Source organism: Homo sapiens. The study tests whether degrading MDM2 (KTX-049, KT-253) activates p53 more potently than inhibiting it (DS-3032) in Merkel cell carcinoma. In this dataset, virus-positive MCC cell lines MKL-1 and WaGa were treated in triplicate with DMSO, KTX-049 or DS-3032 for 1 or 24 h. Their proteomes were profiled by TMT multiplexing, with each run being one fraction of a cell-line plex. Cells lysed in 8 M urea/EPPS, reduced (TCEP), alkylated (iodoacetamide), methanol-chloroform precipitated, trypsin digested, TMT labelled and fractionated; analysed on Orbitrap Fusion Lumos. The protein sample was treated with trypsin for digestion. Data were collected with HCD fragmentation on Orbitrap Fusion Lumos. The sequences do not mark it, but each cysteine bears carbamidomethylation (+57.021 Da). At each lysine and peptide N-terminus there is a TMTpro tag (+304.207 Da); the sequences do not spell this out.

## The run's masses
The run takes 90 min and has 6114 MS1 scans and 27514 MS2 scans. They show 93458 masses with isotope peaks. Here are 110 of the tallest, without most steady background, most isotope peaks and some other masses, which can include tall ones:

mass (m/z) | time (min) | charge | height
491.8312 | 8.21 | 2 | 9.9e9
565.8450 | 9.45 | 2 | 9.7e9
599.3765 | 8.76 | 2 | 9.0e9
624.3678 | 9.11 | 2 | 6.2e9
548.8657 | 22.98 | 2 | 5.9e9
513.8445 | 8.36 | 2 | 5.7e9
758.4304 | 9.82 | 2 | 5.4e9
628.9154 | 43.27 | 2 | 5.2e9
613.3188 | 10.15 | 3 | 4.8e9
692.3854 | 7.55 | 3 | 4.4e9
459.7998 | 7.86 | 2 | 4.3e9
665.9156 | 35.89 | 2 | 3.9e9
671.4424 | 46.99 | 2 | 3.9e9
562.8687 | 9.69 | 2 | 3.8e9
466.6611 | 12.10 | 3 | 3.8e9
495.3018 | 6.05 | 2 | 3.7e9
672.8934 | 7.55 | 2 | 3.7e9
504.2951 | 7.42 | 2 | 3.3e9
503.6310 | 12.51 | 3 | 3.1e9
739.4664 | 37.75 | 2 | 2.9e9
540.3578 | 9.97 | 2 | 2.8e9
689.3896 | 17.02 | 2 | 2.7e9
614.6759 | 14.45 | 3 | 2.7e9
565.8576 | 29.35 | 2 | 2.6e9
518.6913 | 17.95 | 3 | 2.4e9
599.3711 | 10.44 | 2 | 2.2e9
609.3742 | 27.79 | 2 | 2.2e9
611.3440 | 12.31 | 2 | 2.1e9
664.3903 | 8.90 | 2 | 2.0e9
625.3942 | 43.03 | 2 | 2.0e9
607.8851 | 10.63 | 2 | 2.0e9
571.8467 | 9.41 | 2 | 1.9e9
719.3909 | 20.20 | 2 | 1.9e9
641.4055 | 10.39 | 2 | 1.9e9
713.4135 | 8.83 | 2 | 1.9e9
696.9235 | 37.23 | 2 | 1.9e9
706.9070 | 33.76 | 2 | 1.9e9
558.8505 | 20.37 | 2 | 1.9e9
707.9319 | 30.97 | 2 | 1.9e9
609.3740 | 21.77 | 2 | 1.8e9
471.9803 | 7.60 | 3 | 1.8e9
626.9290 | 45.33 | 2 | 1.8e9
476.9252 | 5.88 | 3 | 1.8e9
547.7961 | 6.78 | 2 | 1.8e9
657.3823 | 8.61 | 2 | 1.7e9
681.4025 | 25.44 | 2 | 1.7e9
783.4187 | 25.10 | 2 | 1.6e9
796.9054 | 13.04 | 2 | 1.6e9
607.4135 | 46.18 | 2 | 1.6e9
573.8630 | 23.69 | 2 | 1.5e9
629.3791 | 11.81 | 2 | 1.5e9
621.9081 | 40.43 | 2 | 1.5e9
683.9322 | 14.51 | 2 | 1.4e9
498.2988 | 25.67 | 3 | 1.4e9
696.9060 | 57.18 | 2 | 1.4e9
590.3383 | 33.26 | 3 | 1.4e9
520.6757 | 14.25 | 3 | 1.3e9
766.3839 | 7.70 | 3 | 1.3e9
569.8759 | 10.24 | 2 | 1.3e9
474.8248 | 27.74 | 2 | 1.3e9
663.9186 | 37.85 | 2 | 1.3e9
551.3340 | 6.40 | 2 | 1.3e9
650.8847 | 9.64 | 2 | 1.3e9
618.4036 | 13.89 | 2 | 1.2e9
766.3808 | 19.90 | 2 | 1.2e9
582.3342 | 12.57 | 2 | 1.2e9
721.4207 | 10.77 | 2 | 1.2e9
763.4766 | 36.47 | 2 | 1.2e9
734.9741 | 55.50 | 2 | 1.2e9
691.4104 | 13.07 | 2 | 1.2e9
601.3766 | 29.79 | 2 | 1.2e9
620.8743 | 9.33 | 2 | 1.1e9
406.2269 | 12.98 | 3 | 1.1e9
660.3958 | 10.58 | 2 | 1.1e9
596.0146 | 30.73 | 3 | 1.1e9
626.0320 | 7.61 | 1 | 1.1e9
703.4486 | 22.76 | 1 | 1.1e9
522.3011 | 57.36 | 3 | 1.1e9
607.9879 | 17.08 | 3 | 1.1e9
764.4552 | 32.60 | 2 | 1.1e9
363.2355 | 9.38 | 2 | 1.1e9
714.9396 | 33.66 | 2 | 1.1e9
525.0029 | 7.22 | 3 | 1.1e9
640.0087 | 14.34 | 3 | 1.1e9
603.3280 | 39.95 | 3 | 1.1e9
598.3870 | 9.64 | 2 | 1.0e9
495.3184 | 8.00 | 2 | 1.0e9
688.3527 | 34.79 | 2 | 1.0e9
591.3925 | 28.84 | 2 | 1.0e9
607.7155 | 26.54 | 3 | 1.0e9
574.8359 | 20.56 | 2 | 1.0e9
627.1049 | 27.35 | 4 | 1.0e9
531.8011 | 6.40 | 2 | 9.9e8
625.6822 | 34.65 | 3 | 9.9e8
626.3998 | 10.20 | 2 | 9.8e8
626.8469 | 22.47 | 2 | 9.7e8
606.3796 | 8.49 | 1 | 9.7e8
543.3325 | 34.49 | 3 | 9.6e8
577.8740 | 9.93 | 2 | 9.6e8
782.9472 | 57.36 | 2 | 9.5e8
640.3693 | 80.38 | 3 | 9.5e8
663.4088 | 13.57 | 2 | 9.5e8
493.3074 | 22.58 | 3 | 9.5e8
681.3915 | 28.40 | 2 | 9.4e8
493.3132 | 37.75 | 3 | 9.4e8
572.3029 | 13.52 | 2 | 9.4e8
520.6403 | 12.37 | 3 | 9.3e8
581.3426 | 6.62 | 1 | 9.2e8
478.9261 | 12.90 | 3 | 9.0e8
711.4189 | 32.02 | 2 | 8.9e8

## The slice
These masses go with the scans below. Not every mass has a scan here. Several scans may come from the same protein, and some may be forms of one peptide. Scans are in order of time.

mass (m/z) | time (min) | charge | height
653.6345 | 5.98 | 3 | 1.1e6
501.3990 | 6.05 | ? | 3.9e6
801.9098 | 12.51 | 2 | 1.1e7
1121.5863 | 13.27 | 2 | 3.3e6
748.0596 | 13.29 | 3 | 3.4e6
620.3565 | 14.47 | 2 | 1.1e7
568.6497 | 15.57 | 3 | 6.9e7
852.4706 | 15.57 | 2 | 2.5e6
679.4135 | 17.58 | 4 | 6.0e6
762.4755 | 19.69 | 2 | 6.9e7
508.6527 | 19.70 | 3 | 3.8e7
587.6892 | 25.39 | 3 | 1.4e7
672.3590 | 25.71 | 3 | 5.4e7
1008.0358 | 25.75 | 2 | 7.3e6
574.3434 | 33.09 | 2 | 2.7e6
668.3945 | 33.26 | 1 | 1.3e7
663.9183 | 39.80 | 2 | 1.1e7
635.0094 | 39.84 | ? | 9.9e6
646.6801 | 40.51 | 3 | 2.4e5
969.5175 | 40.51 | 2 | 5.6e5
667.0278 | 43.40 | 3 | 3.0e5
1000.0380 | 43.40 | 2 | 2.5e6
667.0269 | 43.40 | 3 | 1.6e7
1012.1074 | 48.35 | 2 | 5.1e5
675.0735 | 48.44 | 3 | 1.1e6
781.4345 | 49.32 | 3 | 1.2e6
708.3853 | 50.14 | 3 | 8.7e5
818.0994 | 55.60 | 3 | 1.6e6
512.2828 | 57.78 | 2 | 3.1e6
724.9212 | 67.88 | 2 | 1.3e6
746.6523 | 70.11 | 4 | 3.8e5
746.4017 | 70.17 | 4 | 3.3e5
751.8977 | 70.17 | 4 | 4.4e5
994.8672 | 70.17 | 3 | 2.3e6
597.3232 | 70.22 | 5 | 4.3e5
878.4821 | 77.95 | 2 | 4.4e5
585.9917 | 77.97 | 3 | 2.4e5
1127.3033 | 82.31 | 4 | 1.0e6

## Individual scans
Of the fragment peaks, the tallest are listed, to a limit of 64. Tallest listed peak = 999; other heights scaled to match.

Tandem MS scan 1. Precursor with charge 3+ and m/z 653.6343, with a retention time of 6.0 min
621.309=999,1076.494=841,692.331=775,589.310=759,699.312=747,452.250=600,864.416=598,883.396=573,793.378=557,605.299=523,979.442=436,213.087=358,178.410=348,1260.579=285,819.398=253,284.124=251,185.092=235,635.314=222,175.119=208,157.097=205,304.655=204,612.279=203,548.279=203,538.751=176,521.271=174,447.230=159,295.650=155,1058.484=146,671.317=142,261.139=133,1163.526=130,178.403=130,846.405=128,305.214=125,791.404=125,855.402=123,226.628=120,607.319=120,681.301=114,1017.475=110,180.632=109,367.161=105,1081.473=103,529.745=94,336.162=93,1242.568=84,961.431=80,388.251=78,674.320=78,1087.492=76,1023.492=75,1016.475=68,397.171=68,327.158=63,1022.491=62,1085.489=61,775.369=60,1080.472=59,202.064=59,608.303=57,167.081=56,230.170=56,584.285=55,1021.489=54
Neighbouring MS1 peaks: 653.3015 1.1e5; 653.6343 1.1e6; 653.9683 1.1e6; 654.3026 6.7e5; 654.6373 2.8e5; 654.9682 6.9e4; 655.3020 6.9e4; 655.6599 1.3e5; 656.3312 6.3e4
Candidates:
#1 M(ox)CSPSPDATSGTGSQR	99%
Protein: Centrosomal protein of 78 kDa (CEP78, Q5JTW2)
What each peak is:
175.119,y1
447.230,y4
548.279,y5
605.299,y6
692.331,y7
793.378,y8
864.416,y9
979.442,y10
1076.494,y11
538.751,y11^2
1163.526,y12
1260.579,y13
452.250,b1
612.279,b2
699.312,b3
883.396,b5
775.369,y8-H2O
846.405,y9-H2O
961.431,y10-H2O
1058.484,y11-H2O
529.745,y11-H2O^2
1242.568,y13-H2O
635.314,b3-CH4SO
681.301,b3-H2O
819.398,b5-CH4SO
584.285,a2
671.317,a3
855.402,a5
157.097,int(SP-CO)
167.081,int(SP-H2O)
185.092,int(SP)
213.087,int(PD)
284.124,int(PDA)
397.171,int(PSPD)
305.214,intact tag

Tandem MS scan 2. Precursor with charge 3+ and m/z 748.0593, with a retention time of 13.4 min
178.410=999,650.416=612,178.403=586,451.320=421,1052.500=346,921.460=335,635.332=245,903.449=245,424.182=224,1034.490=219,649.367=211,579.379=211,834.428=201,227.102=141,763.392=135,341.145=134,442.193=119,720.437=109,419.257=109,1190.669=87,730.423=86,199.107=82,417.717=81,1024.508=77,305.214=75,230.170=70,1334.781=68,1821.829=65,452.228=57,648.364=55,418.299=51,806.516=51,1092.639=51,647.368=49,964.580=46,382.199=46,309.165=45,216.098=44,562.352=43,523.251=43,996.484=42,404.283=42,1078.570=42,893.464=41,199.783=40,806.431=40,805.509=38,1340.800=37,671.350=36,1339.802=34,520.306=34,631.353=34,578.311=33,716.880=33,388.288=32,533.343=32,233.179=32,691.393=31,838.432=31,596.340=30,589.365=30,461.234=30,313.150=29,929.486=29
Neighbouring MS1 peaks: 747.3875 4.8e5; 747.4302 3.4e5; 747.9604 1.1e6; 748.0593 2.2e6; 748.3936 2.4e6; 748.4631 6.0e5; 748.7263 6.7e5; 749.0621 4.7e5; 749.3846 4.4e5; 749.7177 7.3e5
Candidates:
#1 NTDQASMPENTVAQK	99%
Protein: Myosin-10 (MYH10, P35580)
What each peak is:
451.320,y1
579.379,y2
650.416,y3
964.580,y6
1190.669,y8
419.257,b1
520.306,b2
635.332,b3
763.392,b4
834.428,b5
921.460,b6
1052.500,b7
562.352,y2-NH3
903.449,b6-H2O
1034.490,b7-H2O
806.431,a5
893.464,a6
1024.508,a7
199.107,int(PE-CO)
216.098,int(NT)
227.102,int(PE)
341.145,int(PEN)
442.193,int(PENT)
305.214,intact tag

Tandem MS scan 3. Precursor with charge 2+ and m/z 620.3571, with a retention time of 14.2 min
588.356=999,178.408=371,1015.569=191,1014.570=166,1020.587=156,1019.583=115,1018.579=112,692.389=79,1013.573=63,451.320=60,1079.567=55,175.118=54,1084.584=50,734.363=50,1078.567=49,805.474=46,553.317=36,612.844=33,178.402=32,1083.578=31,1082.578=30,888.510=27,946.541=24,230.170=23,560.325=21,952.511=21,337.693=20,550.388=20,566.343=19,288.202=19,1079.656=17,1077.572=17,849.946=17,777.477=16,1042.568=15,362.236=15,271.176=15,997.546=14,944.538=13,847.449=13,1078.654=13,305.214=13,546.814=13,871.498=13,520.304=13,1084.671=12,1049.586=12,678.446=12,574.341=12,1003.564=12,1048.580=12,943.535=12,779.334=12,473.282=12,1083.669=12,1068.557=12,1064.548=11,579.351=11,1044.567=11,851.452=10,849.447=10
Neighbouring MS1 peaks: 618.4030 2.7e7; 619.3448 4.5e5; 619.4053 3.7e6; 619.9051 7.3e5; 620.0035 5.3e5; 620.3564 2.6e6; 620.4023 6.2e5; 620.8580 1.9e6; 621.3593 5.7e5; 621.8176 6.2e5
Candidates:
#1 GSATALM(ox)IR	80%
#2 something else	20%
Protein: Small ribosomal subunit protein uS2m (MRPS2, Q9Y399), if the peptide is right
What each peak is:
175.118,y1
288.202,y2
362.236,b1
520.304,b3
692.389,b5
805.474,b6
952.511,b7
271.176,y2-NH3
888.510,b7-CH4SO
777.477,a6
588.356,precursor-CH4SO^2
305.214,intact tag

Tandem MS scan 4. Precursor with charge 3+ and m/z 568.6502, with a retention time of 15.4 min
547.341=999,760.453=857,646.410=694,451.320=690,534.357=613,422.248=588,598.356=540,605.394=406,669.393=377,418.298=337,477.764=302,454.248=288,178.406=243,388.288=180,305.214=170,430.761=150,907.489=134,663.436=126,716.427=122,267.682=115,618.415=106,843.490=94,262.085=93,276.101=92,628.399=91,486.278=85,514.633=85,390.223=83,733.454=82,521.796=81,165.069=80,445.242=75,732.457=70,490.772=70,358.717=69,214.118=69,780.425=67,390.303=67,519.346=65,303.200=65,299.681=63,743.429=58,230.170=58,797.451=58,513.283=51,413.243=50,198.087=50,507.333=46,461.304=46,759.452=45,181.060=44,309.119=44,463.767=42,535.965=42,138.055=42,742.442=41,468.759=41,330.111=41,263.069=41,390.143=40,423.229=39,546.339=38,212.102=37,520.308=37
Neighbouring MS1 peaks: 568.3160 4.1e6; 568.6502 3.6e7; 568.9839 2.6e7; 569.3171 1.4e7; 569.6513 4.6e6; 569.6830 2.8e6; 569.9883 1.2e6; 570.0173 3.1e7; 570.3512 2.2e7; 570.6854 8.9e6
Candidates:
#1 LEVNM(ox)QAM(ox)K	99%
Protein: Myosin-10 (MYH10, P35580)
What each peak is:
451.320,y1
598.356,y2
299.681,y2^2
669.393,y3
797.451,y4
418.298,b1
547.341,b2
646.410,b3
760.453,b4
907.489,b5
534.357,y2-CH4SO
267.682,y2-CH4SO^2
605.394,y3-CH4SO
733.454,y4-CH4SO
780.425,y4-NH3
628.399,b3-H2O
742.442,b4-H2O
743.429,b4-NH3
843.490,b5-CH4SO
390.303,a1
519.346,a2
618.415,a3
732.457,a4
214.118,int(VN)
262.085,int(NM(ox))
276.101,int(M(ox)Q)
390.143,int(NM(ox)Q)
305.214,intact tag

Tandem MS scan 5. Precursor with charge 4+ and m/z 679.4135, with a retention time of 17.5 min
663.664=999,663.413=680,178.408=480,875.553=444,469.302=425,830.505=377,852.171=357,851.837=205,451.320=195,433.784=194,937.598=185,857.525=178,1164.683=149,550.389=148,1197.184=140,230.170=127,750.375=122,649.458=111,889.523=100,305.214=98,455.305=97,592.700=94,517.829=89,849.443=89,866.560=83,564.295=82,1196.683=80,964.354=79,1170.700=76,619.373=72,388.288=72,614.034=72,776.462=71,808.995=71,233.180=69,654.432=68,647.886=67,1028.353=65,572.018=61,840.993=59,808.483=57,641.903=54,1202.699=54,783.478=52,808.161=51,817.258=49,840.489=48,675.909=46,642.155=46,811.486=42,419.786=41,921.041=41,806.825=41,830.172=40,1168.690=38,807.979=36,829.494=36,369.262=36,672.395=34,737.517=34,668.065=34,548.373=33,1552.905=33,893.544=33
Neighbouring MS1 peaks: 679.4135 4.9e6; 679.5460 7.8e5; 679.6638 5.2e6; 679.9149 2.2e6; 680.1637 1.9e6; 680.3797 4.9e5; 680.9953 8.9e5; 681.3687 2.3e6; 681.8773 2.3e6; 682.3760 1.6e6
Candidates:
#1 KEAPPM(ox)EKPEVVK	99%
Protein: Small ribosomal subunit protein uS19 (RPS15, P62841)
What each peak is:
451.320,y1
550.389,y2
649.458,y3
875.553,y5
654.432,y6^2
840.993,y9^2
889.523,y10^2
737.517,b1
369.262,b1^2
866.560,b2
433.784,b2^2
937.598,b3
469.302,b3^2
517.829,b4^2
614.034,b8^3
808.995,y9-CH4SO^2
857.525,y10-CH4SO^2
663.413,precursor-CH4SO^4
305.214,intact tag
663.664,precursor-CH4SO^4 isotope

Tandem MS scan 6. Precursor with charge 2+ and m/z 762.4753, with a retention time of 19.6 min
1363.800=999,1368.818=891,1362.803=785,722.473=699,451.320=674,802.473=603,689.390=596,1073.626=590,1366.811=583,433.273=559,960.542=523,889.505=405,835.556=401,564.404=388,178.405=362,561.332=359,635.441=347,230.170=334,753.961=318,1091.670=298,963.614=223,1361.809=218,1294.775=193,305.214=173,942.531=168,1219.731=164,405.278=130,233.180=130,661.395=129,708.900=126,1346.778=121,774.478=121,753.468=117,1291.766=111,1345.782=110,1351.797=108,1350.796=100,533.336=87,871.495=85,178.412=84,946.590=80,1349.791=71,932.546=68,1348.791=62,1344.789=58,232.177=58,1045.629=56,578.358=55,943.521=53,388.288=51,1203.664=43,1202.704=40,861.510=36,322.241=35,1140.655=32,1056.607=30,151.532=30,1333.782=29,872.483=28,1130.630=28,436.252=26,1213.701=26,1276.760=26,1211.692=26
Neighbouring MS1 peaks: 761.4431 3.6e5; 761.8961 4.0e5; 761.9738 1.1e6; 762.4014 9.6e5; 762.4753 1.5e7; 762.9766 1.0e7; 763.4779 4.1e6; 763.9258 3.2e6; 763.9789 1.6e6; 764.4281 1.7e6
Candidates:
#1 QQQLSALK	99%
Protein: Myosin-10 (MYH10, P35580)
What each peak is:
451.320,y1
564.404,y2
635.441,y3
722.473,y4
835.556,y5
963.614,y6
1091.670,y7
433.273,b1
561.332,b2
689.390,b3
802.473,b4
889.505,b5
960.542,b6
1073.626,b7
946.590,y6-NH3
871.495,b5-H2O
872.483,b5-NH3
942.531,b6-H2O
943.521,b6-NH3
1056.607,b7-NH3
405.278,a1
533.336,a2
661.395,a3
774.478,a4
861.510,a5
932.546,a6
1045.629,a7
753.468,precursor-H2O^2
753.961,precursor-NH3^2
305.214,intact tag

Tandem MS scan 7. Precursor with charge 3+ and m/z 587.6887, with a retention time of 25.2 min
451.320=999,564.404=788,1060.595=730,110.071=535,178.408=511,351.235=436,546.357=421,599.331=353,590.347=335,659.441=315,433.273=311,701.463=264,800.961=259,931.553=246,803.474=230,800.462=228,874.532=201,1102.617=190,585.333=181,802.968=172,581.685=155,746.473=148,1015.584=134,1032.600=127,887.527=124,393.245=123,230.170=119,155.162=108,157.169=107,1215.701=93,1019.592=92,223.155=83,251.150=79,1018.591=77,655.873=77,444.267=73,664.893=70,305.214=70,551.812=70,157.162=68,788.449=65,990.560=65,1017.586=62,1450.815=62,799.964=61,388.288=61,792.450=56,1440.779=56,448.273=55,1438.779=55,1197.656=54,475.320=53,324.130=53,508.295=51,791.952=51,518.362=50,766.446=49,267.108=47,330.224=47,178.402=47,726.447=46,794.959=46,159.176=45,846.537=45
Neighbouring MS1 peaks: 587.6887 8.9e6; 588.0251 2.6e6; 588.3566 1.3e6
Candidates:
#1 QLLSGAGEHLK	99%
Protein: Myosin-10 (MYH10, P35580)
What each peak is:
451.320,y1
564.404,y2
701.463,y3
351.235,y3^2
887.527,y5
444.267,y5^2
1015.584,y7
508.295,y7^2
1102.617,y8
551.812,y8^2
1215.701,y9
664.893,y10^2
433.273,b1
546.357,b2
659.441,b3
746.473,b4
874.532,b6
931.553,b7
1060.595,b8
1197.656,b9
599.331,b9^2
655.873,b10^2
518.362,a2
846.537,a6
1032.600,a8
581.685,precursor-H2O^3
223.155,int(HL-CO)
251.150,int(HL)
267.108,int(EH)
324.130,int(GEH)
110.071,imm H
305.214,intact tag

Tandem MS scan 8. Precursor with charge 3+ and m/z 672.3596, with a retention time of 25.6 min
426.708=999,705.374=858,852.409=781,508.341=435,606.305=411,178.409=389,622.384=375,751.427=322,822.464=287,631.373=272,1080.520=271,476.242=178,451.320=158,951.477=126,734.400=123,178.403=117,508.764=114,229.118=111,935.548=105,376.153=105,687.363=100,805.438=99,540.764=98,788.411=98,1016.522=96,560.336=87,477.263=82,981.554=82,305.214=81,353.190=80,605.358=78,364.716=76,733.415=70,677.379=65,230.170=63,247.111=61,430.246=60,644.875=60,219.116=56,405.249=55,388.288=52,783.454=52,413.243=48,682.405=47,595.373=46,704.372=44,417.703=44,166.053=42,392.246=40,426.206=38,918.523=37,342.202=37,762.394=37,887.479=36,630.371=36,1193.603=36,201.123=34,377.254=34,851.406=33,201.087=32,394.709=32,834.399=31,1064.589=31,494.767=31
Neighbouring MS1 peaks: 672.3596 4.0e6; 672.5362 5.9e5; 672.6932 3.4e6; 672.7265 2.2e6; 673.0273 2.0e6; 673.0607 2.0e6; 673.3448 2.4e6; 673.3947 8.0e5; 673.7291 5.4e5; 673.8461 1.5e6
Candidates:
#1 GDEVM(ox)VELAENGK	99%
Protein: Myosin-10 (MYH10, P35580)
What each peak is:
451.320,y1
508.341,y2
622.384,y3
751.427,y4
822.464,y5
935.548,y6
1064.589,y7
477.263,b2
606.305,b3
705.374,b4
852.409,b5
951.477,b6
1080.520,b7
1193.603,b8
605.358,y3-NH3
733.415,y4-H2O
734.400,y4-NH3
805.438,y5-NH3
918.523,y6-NH3
687.363,b4-H2O
788.411,b5-CH4SO
834.399,b5-H2O
887.479,b6-CH4SO
1016.522,b7-CH4SO
677.379,a4
201.087,int(AE)
201.123,int(EV-CO)
219.116,int(VM(ox)-CO)
229.118,int(EV)
247.111,int(VM(ox))
342.202,int(VEL)
376.153,int(EVM(ox))
413.243,int(VELA)
305.214,intact tag

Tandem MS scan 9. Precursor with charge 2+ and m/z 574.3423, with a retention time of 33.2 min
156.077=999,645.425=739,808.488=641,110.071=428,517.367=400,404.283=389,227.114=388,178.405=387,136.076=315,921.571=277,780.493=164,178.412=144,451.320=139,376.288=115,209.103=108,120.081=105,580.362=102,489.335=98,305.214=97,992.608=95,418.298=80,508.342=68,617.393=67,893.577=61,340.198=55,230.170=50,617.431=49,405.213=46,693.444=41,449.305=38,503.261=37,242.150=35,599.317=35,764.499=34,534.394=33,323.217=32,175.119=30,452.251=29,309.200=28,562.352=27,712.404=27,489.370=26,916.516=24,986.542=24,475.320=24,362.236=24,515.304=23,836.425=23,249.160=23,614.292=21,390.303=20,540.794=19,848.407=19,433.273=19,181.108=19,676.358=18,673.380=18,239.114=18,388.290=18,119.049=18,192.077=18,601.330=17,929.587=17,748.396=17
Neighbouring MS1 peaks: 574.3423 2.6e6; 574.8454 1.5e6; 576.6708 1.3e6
Candidates:
#1 VIQYLAH	99%
Protein: Myosin-10 (MYH10, P35580) (or a close relative)
What each peak is:
156.077,y1
227.114,y2
340.198,y3
503.261,y4
404.283,b1
517.367,b2
645.425,b3
808.488,b4
921.571,b5
992.608,b6
209.103,y2-H2O
614.292,y5-NH3
376.288,a1
489.370,a2
617.431,a3
780.493,a4
893.577,a5
242.150,int(IQ)
405.213,int(IQY)
110.071,imm H
136.076,imm Y
305.214,intact tag

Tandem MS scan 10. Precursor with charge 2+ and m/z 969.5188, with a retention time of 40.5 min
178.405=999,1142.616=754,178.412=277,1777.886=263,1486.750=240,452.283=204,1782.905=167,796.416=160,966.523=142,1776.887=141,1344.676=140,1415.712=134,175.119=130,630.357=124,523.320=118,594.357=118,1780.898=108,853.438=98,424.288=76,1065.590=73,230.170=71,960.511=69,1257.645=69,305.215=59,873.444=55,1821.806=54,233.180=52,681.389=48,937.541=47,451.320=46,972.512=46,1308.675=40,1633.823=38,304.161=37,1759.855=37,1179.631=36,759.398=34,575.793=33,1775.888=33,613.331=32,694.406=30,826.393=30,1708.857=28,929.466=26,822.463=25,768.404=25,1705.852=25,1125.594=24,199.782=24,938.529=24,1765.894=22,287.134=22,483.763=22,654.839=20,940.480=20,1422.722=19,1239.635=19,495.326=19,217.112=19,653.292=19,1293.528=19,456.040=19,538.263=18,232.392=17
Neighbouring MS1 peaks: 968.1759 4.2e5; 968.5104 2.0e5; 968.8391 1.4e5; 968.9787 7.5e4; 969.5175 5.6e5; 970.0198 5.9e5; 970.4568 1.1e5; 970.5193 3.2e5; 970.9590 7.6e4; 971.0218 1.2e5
Candidates:
#1 FAASDGIVNENLVER	99%
Protein: Ribonucleoside-diphosphate reductase subunit M2 B (RRM2B, Q7LG56) (or a close relative)
What each peak is:
175.119,y1
304.161,y2
630.357,y5
759.398,y6
873.444,y7
972.512,y8
1142.616,y10
1257.645,y11
1344.676,y12
1415.712,y13
1486.750,y14
452.283,b1
523.320,b2
594.357,b3
681.389,b4
796.416,b5
853.438,b6
966.523,b7
1065.590,b8
1179.631,b9
1308.675,b10
1422.722,b11
287.134,y2-NH3
613.331,y5-NH3
1125.594,y10-NH3
1239.635,y11-H2O
424.288,a1
495.326,a2
938.529,a7
960.511,precursor-H2O^2
305.215,intact tag

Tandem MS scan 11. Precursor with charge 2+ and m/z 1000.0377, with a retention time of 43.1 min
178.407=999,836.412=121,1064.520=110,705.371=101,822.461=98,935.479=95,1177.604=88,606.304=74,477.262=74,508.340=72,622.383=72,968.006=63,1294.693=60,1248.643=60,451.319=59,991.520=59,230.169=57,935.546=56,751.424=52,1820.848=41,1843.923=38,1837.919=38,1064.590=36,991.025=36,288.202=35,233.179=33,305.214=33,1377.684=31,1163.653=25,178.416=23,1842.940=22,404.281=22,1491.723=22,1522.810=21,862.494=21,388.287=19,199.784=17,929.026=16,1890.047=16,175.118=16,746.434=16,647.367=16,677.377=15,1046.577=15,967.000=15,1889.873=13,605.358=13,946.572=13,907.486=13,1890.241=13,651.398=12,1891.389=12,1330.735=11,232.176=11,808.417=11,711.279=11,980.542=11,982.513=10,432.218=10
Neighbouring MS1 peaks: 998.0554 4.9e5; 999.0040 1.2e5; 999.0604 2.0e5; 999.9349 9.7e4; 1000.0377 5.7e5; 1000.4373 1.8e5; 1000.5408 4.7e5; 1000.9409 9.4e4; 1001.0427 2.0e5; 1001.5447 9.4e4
Against scan 8, the neutral mass is about 16.00 Da lighter. Shared peaks include that scan's b4, y1, y2, y3, y4, y5, y6 and y7. Shifted by that mass: that scan's b5 to 836.412, b6 to 935.479, b7 to 1064.520, b8 to 1177.604.
Candidates:
#1 GDEVMVELAENGK	99%
Protein: Myosin-10 (MYH10, P35580)
What each peak is:
451.319,y1
508.340,y2
622.383,y3
751.424,y4
822.461,y5
935.546,y6
1064.590,y7
1163.653,y8
1294.693,y9
1522.810,y11
477.262,b2
606.304,b3
705.371,b4
836.412,b5
935.479,b6
1064.520,b7
1177.604,b8
1248.643,b9
1377.684,b10
1491.723,b11
605.358,y3-NH3
1046.577,y7-H2O
677.377,a4
808.417,a5
907.486,a6
991.025,precursor-H2O^2
991.520,precursor-NH3^2
305.214,intact tag

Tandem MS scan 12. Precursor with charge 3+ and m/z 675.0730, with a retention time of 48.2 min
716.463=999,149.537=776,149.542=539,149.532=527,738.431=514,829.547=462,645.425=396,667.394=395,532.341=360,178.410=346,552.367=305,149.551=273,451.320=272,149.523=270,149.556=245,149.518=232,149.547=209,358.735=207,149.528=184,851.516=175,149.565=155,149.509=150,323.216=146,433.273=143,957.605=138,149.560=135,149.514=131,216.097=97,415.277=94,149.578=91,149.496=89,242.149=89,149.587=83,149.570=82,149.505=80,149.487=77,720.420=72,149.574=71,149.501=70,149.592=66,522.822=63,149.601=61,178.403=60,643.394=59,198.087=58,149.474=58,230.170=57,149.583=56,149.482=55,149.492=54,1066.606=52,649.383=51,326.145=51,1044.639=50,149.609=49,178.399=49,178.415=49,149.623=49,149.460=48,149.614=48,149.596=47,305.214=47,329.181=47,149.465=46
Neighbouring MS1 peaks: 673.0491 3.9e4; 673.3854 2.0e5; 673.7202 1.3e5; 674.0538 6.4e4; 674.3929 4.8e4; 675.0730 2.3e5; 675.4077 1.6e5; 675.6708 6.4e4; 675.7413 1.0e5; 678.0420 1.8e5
Candidates:
#1 QVLALQSQLADTK	99%
Protein: Myosin-10 (MYH10, P35580)
What each peak is:
451.320,y1
552.367,y2
667.394,y3
738.431,y4
851.516,y5
1066.606,y7
433.273,b1
532.341,b2
645.425,b3
716.463,b4
829.547,b5
957.605,b6
1044.639,b7
649.383,y3-H2O
720.420,y4-H2O
329.181,int(LQS)
305.214,intact tag

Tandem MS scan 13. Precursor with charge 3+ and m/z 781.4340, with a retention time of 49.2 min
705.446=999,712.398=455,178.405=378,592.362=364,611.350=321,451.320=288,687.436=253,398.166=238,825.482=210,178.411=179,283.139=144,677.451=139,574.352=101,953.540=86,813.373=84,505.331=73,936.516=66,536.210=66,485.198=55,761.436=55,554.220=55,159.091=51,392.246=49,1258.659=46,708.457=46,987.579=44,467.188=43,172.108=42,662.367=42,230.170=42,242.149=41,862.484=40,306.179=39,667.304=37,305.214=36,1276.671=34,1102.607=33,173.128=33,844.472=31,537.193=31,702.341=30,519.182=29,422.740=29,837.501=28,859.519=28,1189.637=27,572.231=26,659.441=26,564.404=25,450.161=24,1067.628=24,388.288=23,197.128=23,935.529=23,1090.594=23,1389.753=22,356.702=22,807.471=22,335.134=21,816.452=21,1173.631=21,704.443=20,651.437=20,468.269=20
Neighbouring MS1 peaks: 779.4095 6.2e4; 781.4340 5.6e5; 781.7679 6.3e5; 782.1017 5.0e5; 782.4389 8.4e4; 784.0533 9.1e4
Candidates:
#1 SISIPGQDSSLQLTCK	99%
Protein: Early estrogen-induced gene 1 protein (EEIG1, Q5T9C2)
What each peak is:
451.320,y1
611.350,y2
306.179,y2^2
712.398,y3
356.702,y3^2
825.482,y4
953.540,y5
392.246,b1
505.331,b2
592.362,b3
705.446,b4
859.519,b6
987.579,b7
1102.607,b8
1189.637,b9
1276.671,b10
1389.753,b11
807.471,y4-H2O
935.529,y5-H2O
936.516,y5-NH3
468.269,y5-H2O^2
574.352,b3-H2O
687.436,b4-H2O
1258.659,b10-H2O
677.451,a4
242.149,int(LQ)
283.139,int(PGQ)
398.166,int(PGQD)
485.198,int(PGQDS)
572.231,int(PGQDSS)
305.214,intact tag

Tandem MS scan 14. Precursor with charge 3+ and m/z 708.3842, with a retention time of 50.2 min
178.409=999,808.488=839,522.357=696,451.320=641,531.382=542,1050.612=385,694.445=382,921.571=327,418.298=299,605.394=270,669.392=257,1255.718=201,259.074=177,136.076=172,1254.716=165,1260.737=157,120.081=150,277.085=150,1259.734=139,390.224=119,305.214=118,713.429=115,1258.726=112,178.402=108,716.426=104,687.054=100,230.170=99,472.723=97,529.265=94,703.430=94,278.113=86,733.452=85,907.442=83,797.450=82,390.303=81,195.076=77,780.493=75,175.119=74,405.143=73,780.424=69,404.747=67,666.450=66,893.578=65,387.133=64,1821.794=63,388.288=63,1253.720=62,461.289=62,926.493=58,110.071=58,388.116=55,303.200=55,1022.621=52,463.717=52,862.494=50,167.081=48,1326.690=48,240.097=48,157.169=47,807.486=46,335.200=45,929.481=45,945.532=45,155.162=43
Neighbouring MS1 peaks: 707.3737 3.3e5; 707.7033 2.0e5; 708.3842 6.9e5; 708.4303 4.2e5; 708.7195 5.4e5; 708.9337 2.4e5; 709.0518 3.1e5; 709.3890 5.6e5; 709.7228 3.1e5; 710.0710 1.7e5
Candidates:
#1 LLYNLEM(ox)EQM(ox)AK	99%
Protein: Brefeldin A-inhibited guanine nucleotide-exchange protein 2 (ARFGEF2, Q9Y6D5) (or a close relative)
What each peak is:
451.320,y1
522.357,y2
669.392,y3
335.200,y3^2
797.450,y4
926.493,y5
418.298,b1
531.382,b2
694.445,b3
808.488,b4
921.571,b5
1050.612,b6
1326.690,b8
605.394,y3-CH4SO
303.200,y3-CH4SO^2
733.452,y4-CH4SO
780.424,y4-NH3
862.494,y5-CH4SO
390.303,a1
666.450,a3
780.493,a4
893.578,a5
1022.621,a6
687.054,precursor-CH4SO^3
259.074,int(EM(ox)-H2O)
277.085,int(EM(ox))
278.113,int(YN)
387.133,int(M(ox)EQ-H2O)
405.143,int(M(ox)EQ)
136.076,imm Y
305.214,intact tag

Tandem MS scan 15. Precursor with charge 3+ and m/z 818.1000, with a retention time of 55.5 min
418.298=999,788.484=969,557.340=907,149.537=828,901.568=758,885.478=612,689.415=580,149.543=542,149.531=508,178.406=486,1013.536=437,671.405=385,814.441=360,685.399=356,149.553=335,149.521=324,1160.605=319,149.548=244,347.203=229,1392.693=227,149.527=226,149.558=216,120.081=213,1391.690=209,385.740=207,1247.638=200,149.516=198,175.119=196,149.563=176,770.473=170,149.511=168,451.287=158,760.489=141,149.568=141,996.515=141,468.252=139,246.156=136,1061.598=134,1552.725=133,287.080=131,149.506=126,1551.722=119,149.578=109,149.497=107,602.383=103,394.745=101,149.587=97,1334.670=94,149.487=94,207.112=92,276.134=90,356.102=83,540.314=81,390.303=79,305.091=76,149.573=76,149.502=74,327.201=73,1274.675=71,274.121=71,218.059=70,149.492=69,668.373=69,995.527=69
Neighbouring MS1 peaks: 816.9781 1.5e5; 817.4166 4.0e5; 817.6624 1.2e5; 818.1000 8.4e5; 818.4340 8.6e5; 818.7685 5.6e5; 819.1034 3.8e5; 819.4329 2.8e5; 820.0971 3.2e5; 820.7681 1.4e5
Candidates:
#1 LPSSVLCGSSFQAEQPITAR	99%
Protein: Fanconi anemia group A protein (FANCA, O15360)
What each peak is:
175.119,y1
246.156,y2
347.203,y3
557.340,y5
685.399,y6
814.441,y7
885.478,y8
1013.536,y9
1160.605,y10
1247.638,y11
1334.670,y12
1391.690,y13
1551.722,y14
418.298,b1
602.383,b3
689.415,b4
788.484,b5
901.568,b6
1061.598,b7
540.314,y5-NH3
668.373,y6-NH3
995.527,y9-H2O
996.515,y9-NH3
671.405,b4-H2O
770.473,b5-H2O
1274.675,b10-H2O
390.303,a1
760.489,a5
218.059,int(CG)
274.121,int(LC)
276.134,int(FQ)
287.080,int(CGS-H2O)
305.091,int(CGS)
120.081,imm F
1392.693,y13 isotope
1552.725,y14 isotope

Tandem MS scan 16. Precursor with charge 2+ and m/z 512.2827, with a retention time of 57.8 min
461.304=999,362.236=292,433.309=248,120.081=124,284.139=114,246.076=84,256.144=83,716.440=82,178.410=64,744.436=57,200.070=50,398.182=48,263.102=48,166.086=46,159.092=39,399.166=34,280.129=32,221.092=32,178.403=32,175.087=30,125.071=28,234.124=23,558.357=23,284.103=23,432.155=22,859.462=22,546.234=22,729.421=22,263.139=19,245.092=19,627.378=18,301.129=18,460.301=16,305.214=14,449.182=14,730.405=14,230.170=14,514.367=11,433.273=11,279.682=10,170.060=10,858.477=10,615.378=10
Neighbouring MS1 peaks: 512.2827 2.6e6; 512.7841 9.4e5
Candidates: none found

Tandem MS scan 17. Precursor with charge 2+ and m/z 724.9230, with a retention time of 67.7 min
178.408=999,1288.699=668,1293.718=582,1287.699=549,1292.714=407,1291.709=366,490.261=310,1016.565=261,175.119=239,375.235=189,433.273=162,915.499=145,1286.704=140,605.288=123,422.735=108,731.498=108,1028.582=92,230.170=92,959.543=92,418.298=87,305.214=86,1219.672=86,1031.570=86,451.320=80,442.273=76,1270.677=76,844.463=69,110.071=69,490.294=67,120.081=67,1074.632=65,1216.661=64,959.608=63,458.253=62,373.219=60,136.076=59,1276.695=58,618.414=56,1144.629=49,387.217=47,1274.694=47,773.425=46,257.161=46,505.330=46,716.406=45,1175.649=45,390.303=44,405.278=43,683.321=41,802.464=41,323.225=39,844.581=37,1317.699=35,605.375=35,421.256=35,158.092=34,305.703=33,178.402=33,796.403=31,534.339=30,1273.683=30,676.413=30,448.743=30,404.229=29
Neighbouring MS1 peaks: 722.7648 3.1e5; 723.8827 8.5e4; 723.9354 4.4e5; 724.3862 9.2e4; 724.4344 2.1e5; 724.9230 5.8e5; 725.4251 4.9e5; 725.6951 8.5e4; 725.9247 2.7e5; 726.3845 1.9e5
Candidates:
#1 QGPWAALFVR	99%
Protein: Fanconi anemia group A protein (FANCA, O15360)
What each peak is:
175.119,y1
421.256,y3
534.339,y4
605.375,y5
676.413,y6
959.543,y8
1016.565,y9
433.273,b1
490.294,b2
773.425,b4
844.463,b5
915.499,b6
1028.582,b7
1175.649,b8
158.092,y1-NH3
257.161,y2-NH3
404.229,y3-NH3
405.278,a1
716.406,precursor-NH3^2
120.081,imm F
305.214,intact tag

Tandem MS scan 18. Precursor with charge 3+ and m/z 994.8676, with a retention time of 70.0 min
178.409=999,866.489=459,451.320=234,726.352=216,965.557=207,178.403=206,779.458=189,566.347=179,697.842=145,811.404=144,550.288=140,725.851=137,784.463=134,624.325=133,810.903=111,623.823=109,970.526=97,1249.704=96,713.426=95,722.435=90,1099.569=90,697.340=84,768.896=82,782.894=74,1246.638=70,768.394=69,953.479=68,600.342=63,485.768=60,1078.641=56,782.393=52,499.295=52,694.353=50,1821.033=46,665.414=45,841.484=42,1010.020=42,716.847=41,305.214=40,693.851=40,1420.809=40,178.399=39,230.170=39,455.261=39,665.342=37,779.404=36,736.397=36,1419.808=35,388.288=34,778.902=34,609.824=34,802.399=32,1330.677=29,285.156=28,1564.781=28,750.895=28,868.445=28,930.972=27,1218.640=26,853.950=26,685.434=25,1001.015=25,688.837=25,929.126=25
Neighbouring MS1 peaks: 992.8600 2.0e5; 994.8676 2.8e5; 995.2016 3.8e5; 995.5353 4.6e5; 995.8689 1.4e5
Candidates:
#1 GHTLAGEEFM(ox)GLGLGNLVSGGVDK	99%
Protein: Brefeldin A-inhibited guanine nucleotide-exchange protein 2 (ARFGEF2, Q9Y6D5)
What each peak is:
451.320,y1
566.347,y2
665.414,y3
722.435,y4
779.458,y5
866.489,y6
965.557,y7
1078.641,y8
1249.704,y10
1419.808,y12
499.295,b2
600.342,b3
713.426,b4
784.463,b5
841.484,b6
970.526,b7
485.768,b7^2
1099.569,b8
550.288,b8^2
1246.638,b9
623.823,b9^2
697.340,b10^2
725.851,b11^2
782.393,b12^2
810.903,b13^2
716.847,b11-H2O^2
1001.015,b17-NH3^2
685.434,a4
1218.640,a9
285.156,int(LGN)
305.214,intact tag
624.325,b9^2 isotope
726.352,b11^2 isotope
782.894,b12^2 isotope
811.404,b13^2 isotope
1420.809,y12 isotope

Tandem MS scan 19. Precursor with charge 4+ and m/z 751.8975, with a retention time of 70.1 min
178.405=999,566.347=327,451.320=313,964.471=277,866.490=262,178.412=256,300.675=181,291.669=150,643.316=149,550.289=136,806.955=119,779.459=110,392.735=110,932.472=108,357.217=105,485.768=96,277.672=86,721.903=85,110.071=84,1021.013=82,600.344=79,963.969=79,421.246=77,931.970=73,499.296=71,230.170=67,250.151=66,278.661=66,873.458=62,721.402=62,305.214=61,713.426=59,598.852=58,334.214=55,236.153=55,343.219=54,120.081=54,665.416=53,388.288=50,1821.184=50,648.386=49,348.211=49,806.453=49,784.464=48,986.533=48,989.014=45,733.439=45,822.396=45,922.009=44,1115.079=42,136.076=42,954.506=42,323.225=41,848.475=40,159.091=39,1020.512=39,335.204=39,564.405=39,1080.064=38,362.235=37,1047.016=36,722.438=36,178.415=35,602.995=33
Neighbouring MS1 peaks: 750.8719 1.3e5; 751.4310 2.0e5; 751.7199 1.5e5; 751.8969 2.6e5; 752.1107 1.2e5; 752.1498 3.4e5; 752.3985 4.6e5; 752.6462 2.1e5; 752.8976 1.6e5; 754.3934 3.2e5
Candidates: no confident match

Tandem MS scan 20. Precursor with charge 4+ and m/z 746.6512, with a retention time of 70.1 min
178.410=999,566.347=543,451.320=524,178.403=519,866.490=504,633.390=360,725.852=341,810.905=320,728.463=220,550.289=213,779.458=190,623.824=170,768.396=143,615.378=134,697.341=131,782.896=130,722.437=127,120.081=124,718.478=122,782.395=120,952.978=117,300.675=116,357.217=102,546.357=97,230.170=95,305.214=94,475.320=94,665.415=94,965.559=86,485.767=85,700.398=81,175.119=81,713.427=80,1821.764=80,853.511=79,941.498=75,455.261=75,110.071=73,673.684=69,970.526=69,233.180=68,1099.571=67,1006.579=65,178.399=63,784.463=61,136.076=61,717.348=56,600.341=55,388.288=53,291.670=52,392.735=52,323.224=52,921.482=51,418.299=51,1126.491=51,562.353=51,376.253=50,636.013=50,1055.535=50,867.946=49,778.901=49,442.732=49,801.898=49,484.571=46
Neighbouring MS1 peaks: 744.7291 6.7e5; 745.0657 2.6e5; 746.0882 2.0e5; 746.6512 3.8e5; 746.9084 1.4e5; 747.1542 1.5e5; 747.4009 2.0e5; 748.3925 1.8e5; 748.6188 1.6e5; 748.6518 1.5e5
Candidates:
#1 GHTLAGEEFM(ox)GLGLGNLVSGGVDK selected as M+1	98%
Protein: Brefeldin A-inhibited guanine nucleotide-exchange protein 2 (ARFGEF2, Q9Y6D5)
What each peak is:
451.320,y1
566.347,y2
665.415,y3
722.437,y4
779.458,y5
866.490,y6
965.559,y7
600.341,b3
300.675,b3^2
713.427,b4
357.217,b4^2
784.463,b5
392.735,b5^2
970.526,b7
485.767,b7^2
1099.571,b8
550.289,b8^2
623.824,b9^2
697.341,b10^2
725.852,b11^2
782.395,b12^2
810.905,b13^2
952.978,b16^2
291.670,b3-H2O^2
801.898,b13-H2O^2
110.071,imm H
120.081,imm F
305.214,intact tag
782.896,b12^2 isotope

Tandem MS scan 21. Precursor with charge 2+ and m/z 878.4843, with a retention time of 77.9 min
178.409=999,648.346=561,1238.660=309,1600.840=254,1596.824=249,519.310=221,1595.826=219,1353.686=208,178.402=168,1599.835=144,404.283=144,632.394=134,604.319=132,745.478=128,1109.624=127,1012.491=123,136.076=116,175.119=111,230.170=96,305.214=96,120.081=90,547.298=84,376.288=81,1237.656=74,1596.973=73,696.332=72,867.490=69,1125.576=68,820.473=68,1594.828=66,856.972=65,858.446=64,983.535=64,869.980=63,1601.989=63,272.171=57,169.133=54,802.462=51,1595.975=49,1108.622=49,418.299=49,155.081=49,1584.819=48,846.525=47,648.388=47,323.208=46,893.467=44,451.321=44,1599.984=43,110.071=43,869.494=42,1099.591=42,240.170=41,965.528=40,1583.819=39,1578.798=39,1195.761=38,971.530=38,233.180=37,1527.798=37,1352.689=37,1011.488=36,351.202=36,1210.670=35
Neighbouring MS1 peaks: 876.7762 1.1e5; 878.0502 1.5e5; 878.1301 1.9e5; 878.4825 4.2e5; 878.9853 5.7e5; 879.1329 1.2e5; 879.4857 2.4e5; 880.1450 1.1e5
Candidates:
#1 VDLITFDTPFAGR	99%
Protein: Biotinidase (BTD, P43251)
What each peak is:
175.119,y1
547.298,y5
648.346,y6
1011.488,y9
1237.656,y11
1352.689,y12
404.283,b1
519.310,b2
632.394,b3
745.478,b4
846.525,b5
1108.622,b7
376.288,a1
120.081,imm F
305.214,intact tag

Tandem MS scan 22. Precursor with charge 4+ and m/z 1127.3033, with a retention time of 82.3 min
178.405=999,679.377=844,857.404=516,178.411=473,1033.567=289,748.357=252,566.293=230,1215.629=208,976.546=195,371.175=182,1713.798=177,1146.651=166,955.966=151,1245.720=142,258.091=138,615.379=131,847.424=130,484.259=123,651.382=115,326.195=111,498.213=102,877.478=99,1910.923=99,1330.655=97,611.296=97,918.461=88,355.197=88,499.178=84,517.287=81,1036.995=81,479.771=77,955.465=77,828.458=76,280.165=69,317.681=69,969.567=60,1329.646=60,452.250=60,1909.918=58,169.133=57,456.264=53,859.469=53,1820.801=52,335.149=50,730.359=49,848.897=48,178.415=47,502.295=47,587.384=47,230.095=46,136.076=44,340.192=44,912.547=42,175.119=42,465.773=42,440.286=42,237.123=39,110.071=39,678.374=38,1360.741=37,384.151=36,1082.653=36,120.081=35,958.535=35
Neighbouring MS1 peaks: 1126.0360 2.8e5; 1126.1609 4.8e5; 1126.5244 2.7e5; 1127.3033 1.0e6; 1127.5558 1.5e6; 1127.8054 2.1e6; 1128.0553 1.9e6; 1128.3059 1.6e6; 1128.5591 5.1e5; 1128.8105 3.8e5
Candidates:
#1 M(ox)NIPTVGIVDTNCNPCLITYPVPGNDDSPLAVHLYCR	99%
Protein: Small ribosomal subunit protein uS2m (MRPS2, Q9Y399)
What each peak is:
175.119,y1
335.149,y2
498.213,y3
611.296,y4
748.357,y5
847.424,y6
918.461,y7
1215.629,y10
1330.655,y11
1713.798,y15
857.404,y15^2
1909.918,y17
955.465,y17^2
1036.995,y18^2
452.250,b1
566.293,b2
679.377,b3
877.478,b5
976.546,b6
1033.567,b7
1146.651,b8
1245.720,b9
1360.741,b10
848.897,y15-NH3^2
502.295,b2-CH4SO
615.379,b3-CH4SO
859.469,b5-H2O
912.547,b6-CH4SO
958.535,b6-H2O
969.567,b7-CH4SO
1082.653,b8-CH4SO
651.382,a3
230.095,int(PC-CO)
258.091,int(PC)
355.197,int(PTVG)
371.175,int(PCL)
384.151,int(PGND)
484.259,int(PCLI)
499.178,int(PGNDD)
110.071,imm H
136.076,imm Y
955.966,y17^2 isotope
1910.923,y17 isotope

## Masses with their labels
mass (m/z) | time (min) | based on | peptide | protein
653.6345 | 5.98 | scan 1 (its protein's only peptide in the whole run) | M(ox)CSPSPDATSGTGSQR | CEP78 (rests on one peptide)
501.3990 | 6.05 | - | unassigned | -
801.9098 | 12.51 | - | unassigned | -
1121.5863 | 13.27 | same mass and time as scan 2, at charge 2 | NTDQASMPENTVAQK | MYH10
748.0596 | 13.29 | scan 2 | NTDQASMPENTVAQK | MYH10
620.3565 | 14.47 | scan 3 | GSATALM(ox)IR (uncertain) | MRPS2, if the peptide is right
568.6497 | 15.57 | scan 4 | LEVNM(ox)QAM(ox)K | MYH10
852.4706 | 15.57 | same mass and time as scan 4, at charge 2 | LEVNM(ox)QAM(ox)K | MYH10
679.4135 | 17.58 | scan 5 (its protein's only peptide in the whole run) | KEAPPM(ox)EKPEVVK | RPS15 (rests on one peptide)
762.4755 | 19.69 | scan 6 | QQQLSALK | MYH10
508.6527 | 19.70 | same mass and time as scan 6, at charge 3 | QQQLSALK | MYH10
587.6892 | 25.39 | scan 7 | QLLSGAGEHLK | MYH10
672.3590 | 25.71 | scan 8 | GDEVM(ox)VELAENGK | MYH10
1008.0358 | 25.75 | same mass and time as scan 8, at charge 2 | GDEVM(ox)VELAENGK | MYH10
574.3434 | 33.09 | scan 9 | VIQYLAH | MYH10 (or a close relative)
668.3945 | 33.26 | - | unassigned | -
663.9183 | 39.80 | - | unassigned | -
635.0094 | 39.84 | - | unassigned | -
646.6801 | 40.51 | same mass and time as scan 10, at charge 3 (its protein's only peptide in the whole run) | FAASDGIVNENLVER | RRM2B (or a close relative) (rests on one peptide)
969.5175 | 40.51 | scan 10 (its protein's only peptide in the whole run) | FAASDGIVNENLVER | RRM2B (or a close relative) (rests on one peptide)
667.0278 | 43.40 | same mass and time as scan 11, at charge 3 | GDEVMVELAENGK | MYH10
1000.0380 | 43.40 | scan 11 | GDEVMVELAENGK | MYH10
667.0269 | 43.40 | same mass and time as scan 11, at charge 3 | GDEVMVELAENGK | MYH10
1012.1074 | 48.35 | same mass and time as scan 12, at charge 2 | QVLALQSQLADTK | MYH10
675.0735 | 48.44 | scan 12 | QVLALQSQLADTK | MYH10
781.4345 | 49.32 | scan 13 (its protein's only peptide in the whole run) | SISIPGQDSSLQLTCK | EEIG1 (rests on one peptide)
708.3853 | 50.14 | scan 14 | LLYNLEM(ox)EQM(ox)AK | ARFGEF2 (or a close relative)
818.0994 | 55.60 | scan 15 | LPSSVLCGSSFQAEQPITAR | FANCA
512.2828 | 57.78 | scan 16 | unassigned | -
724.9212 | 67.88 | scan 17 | QGPWAALFVR | FANCA
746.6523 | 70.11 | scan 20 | GHTLAGEEFM(ox)GLGLGNLVSGGVDK selected as M+1 | ARFGEF2
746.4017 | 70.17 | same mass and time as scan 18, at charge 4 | GHTLAGEEFM(ox)GLGLGNLVSGGVDK | ARFGEF2
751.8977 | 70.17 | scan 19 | unassigned | -
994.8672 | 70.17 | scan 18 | GHTLAGEEFM(ox)GLGLGNLVSGGVDK | ARFGEF2
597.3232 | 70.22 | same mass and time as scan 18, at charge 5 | GHTLAGEEFM(ox)GLGLGNLVSGGVDK | ARFGEF2
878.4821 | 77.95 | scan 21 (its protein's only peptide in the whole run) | VDLITFDTPFAGR | BTD (rests on one peptide)
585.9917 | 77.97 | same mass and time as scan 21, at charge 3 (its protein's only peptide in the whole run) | VDLITFDTPFAGR | BTD (rests on one peptide)
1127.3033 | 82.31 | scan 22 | M(ox)NIPTVGIVDTNCNPCLITYPVPGNDDSPLAVHLYCR | MRPS2

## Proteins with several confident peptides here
- Scans 2, 4, 6, 7, 8, 9, 11 and 12: 7 peptides of Myosin-10 (MYH10, P35580). These scans cover residues 55-67, 191-197, 286-296, 366-380, 810-817, 1365-1377 and 1565-1573 of its 1976 residues. 1 of the peptides could also come from a close relative.
- Scans 14, 18 and 20: 2 peptides of Brefeldin A-inhibited guanine nucleotide-exchange protein 2 (ARFGEF2, Q9Y6D5). These scans cover residues 854-865 and 1027-1050 of its 1785 residues. 1 of the peptides could also come from a close relative.
- Scans 15 and 17: 2 peptides of Fanconi anemia group A protein (FANCA, O15360). These scans cover residues 742-751 and 1085-1104 of its 1455 residues.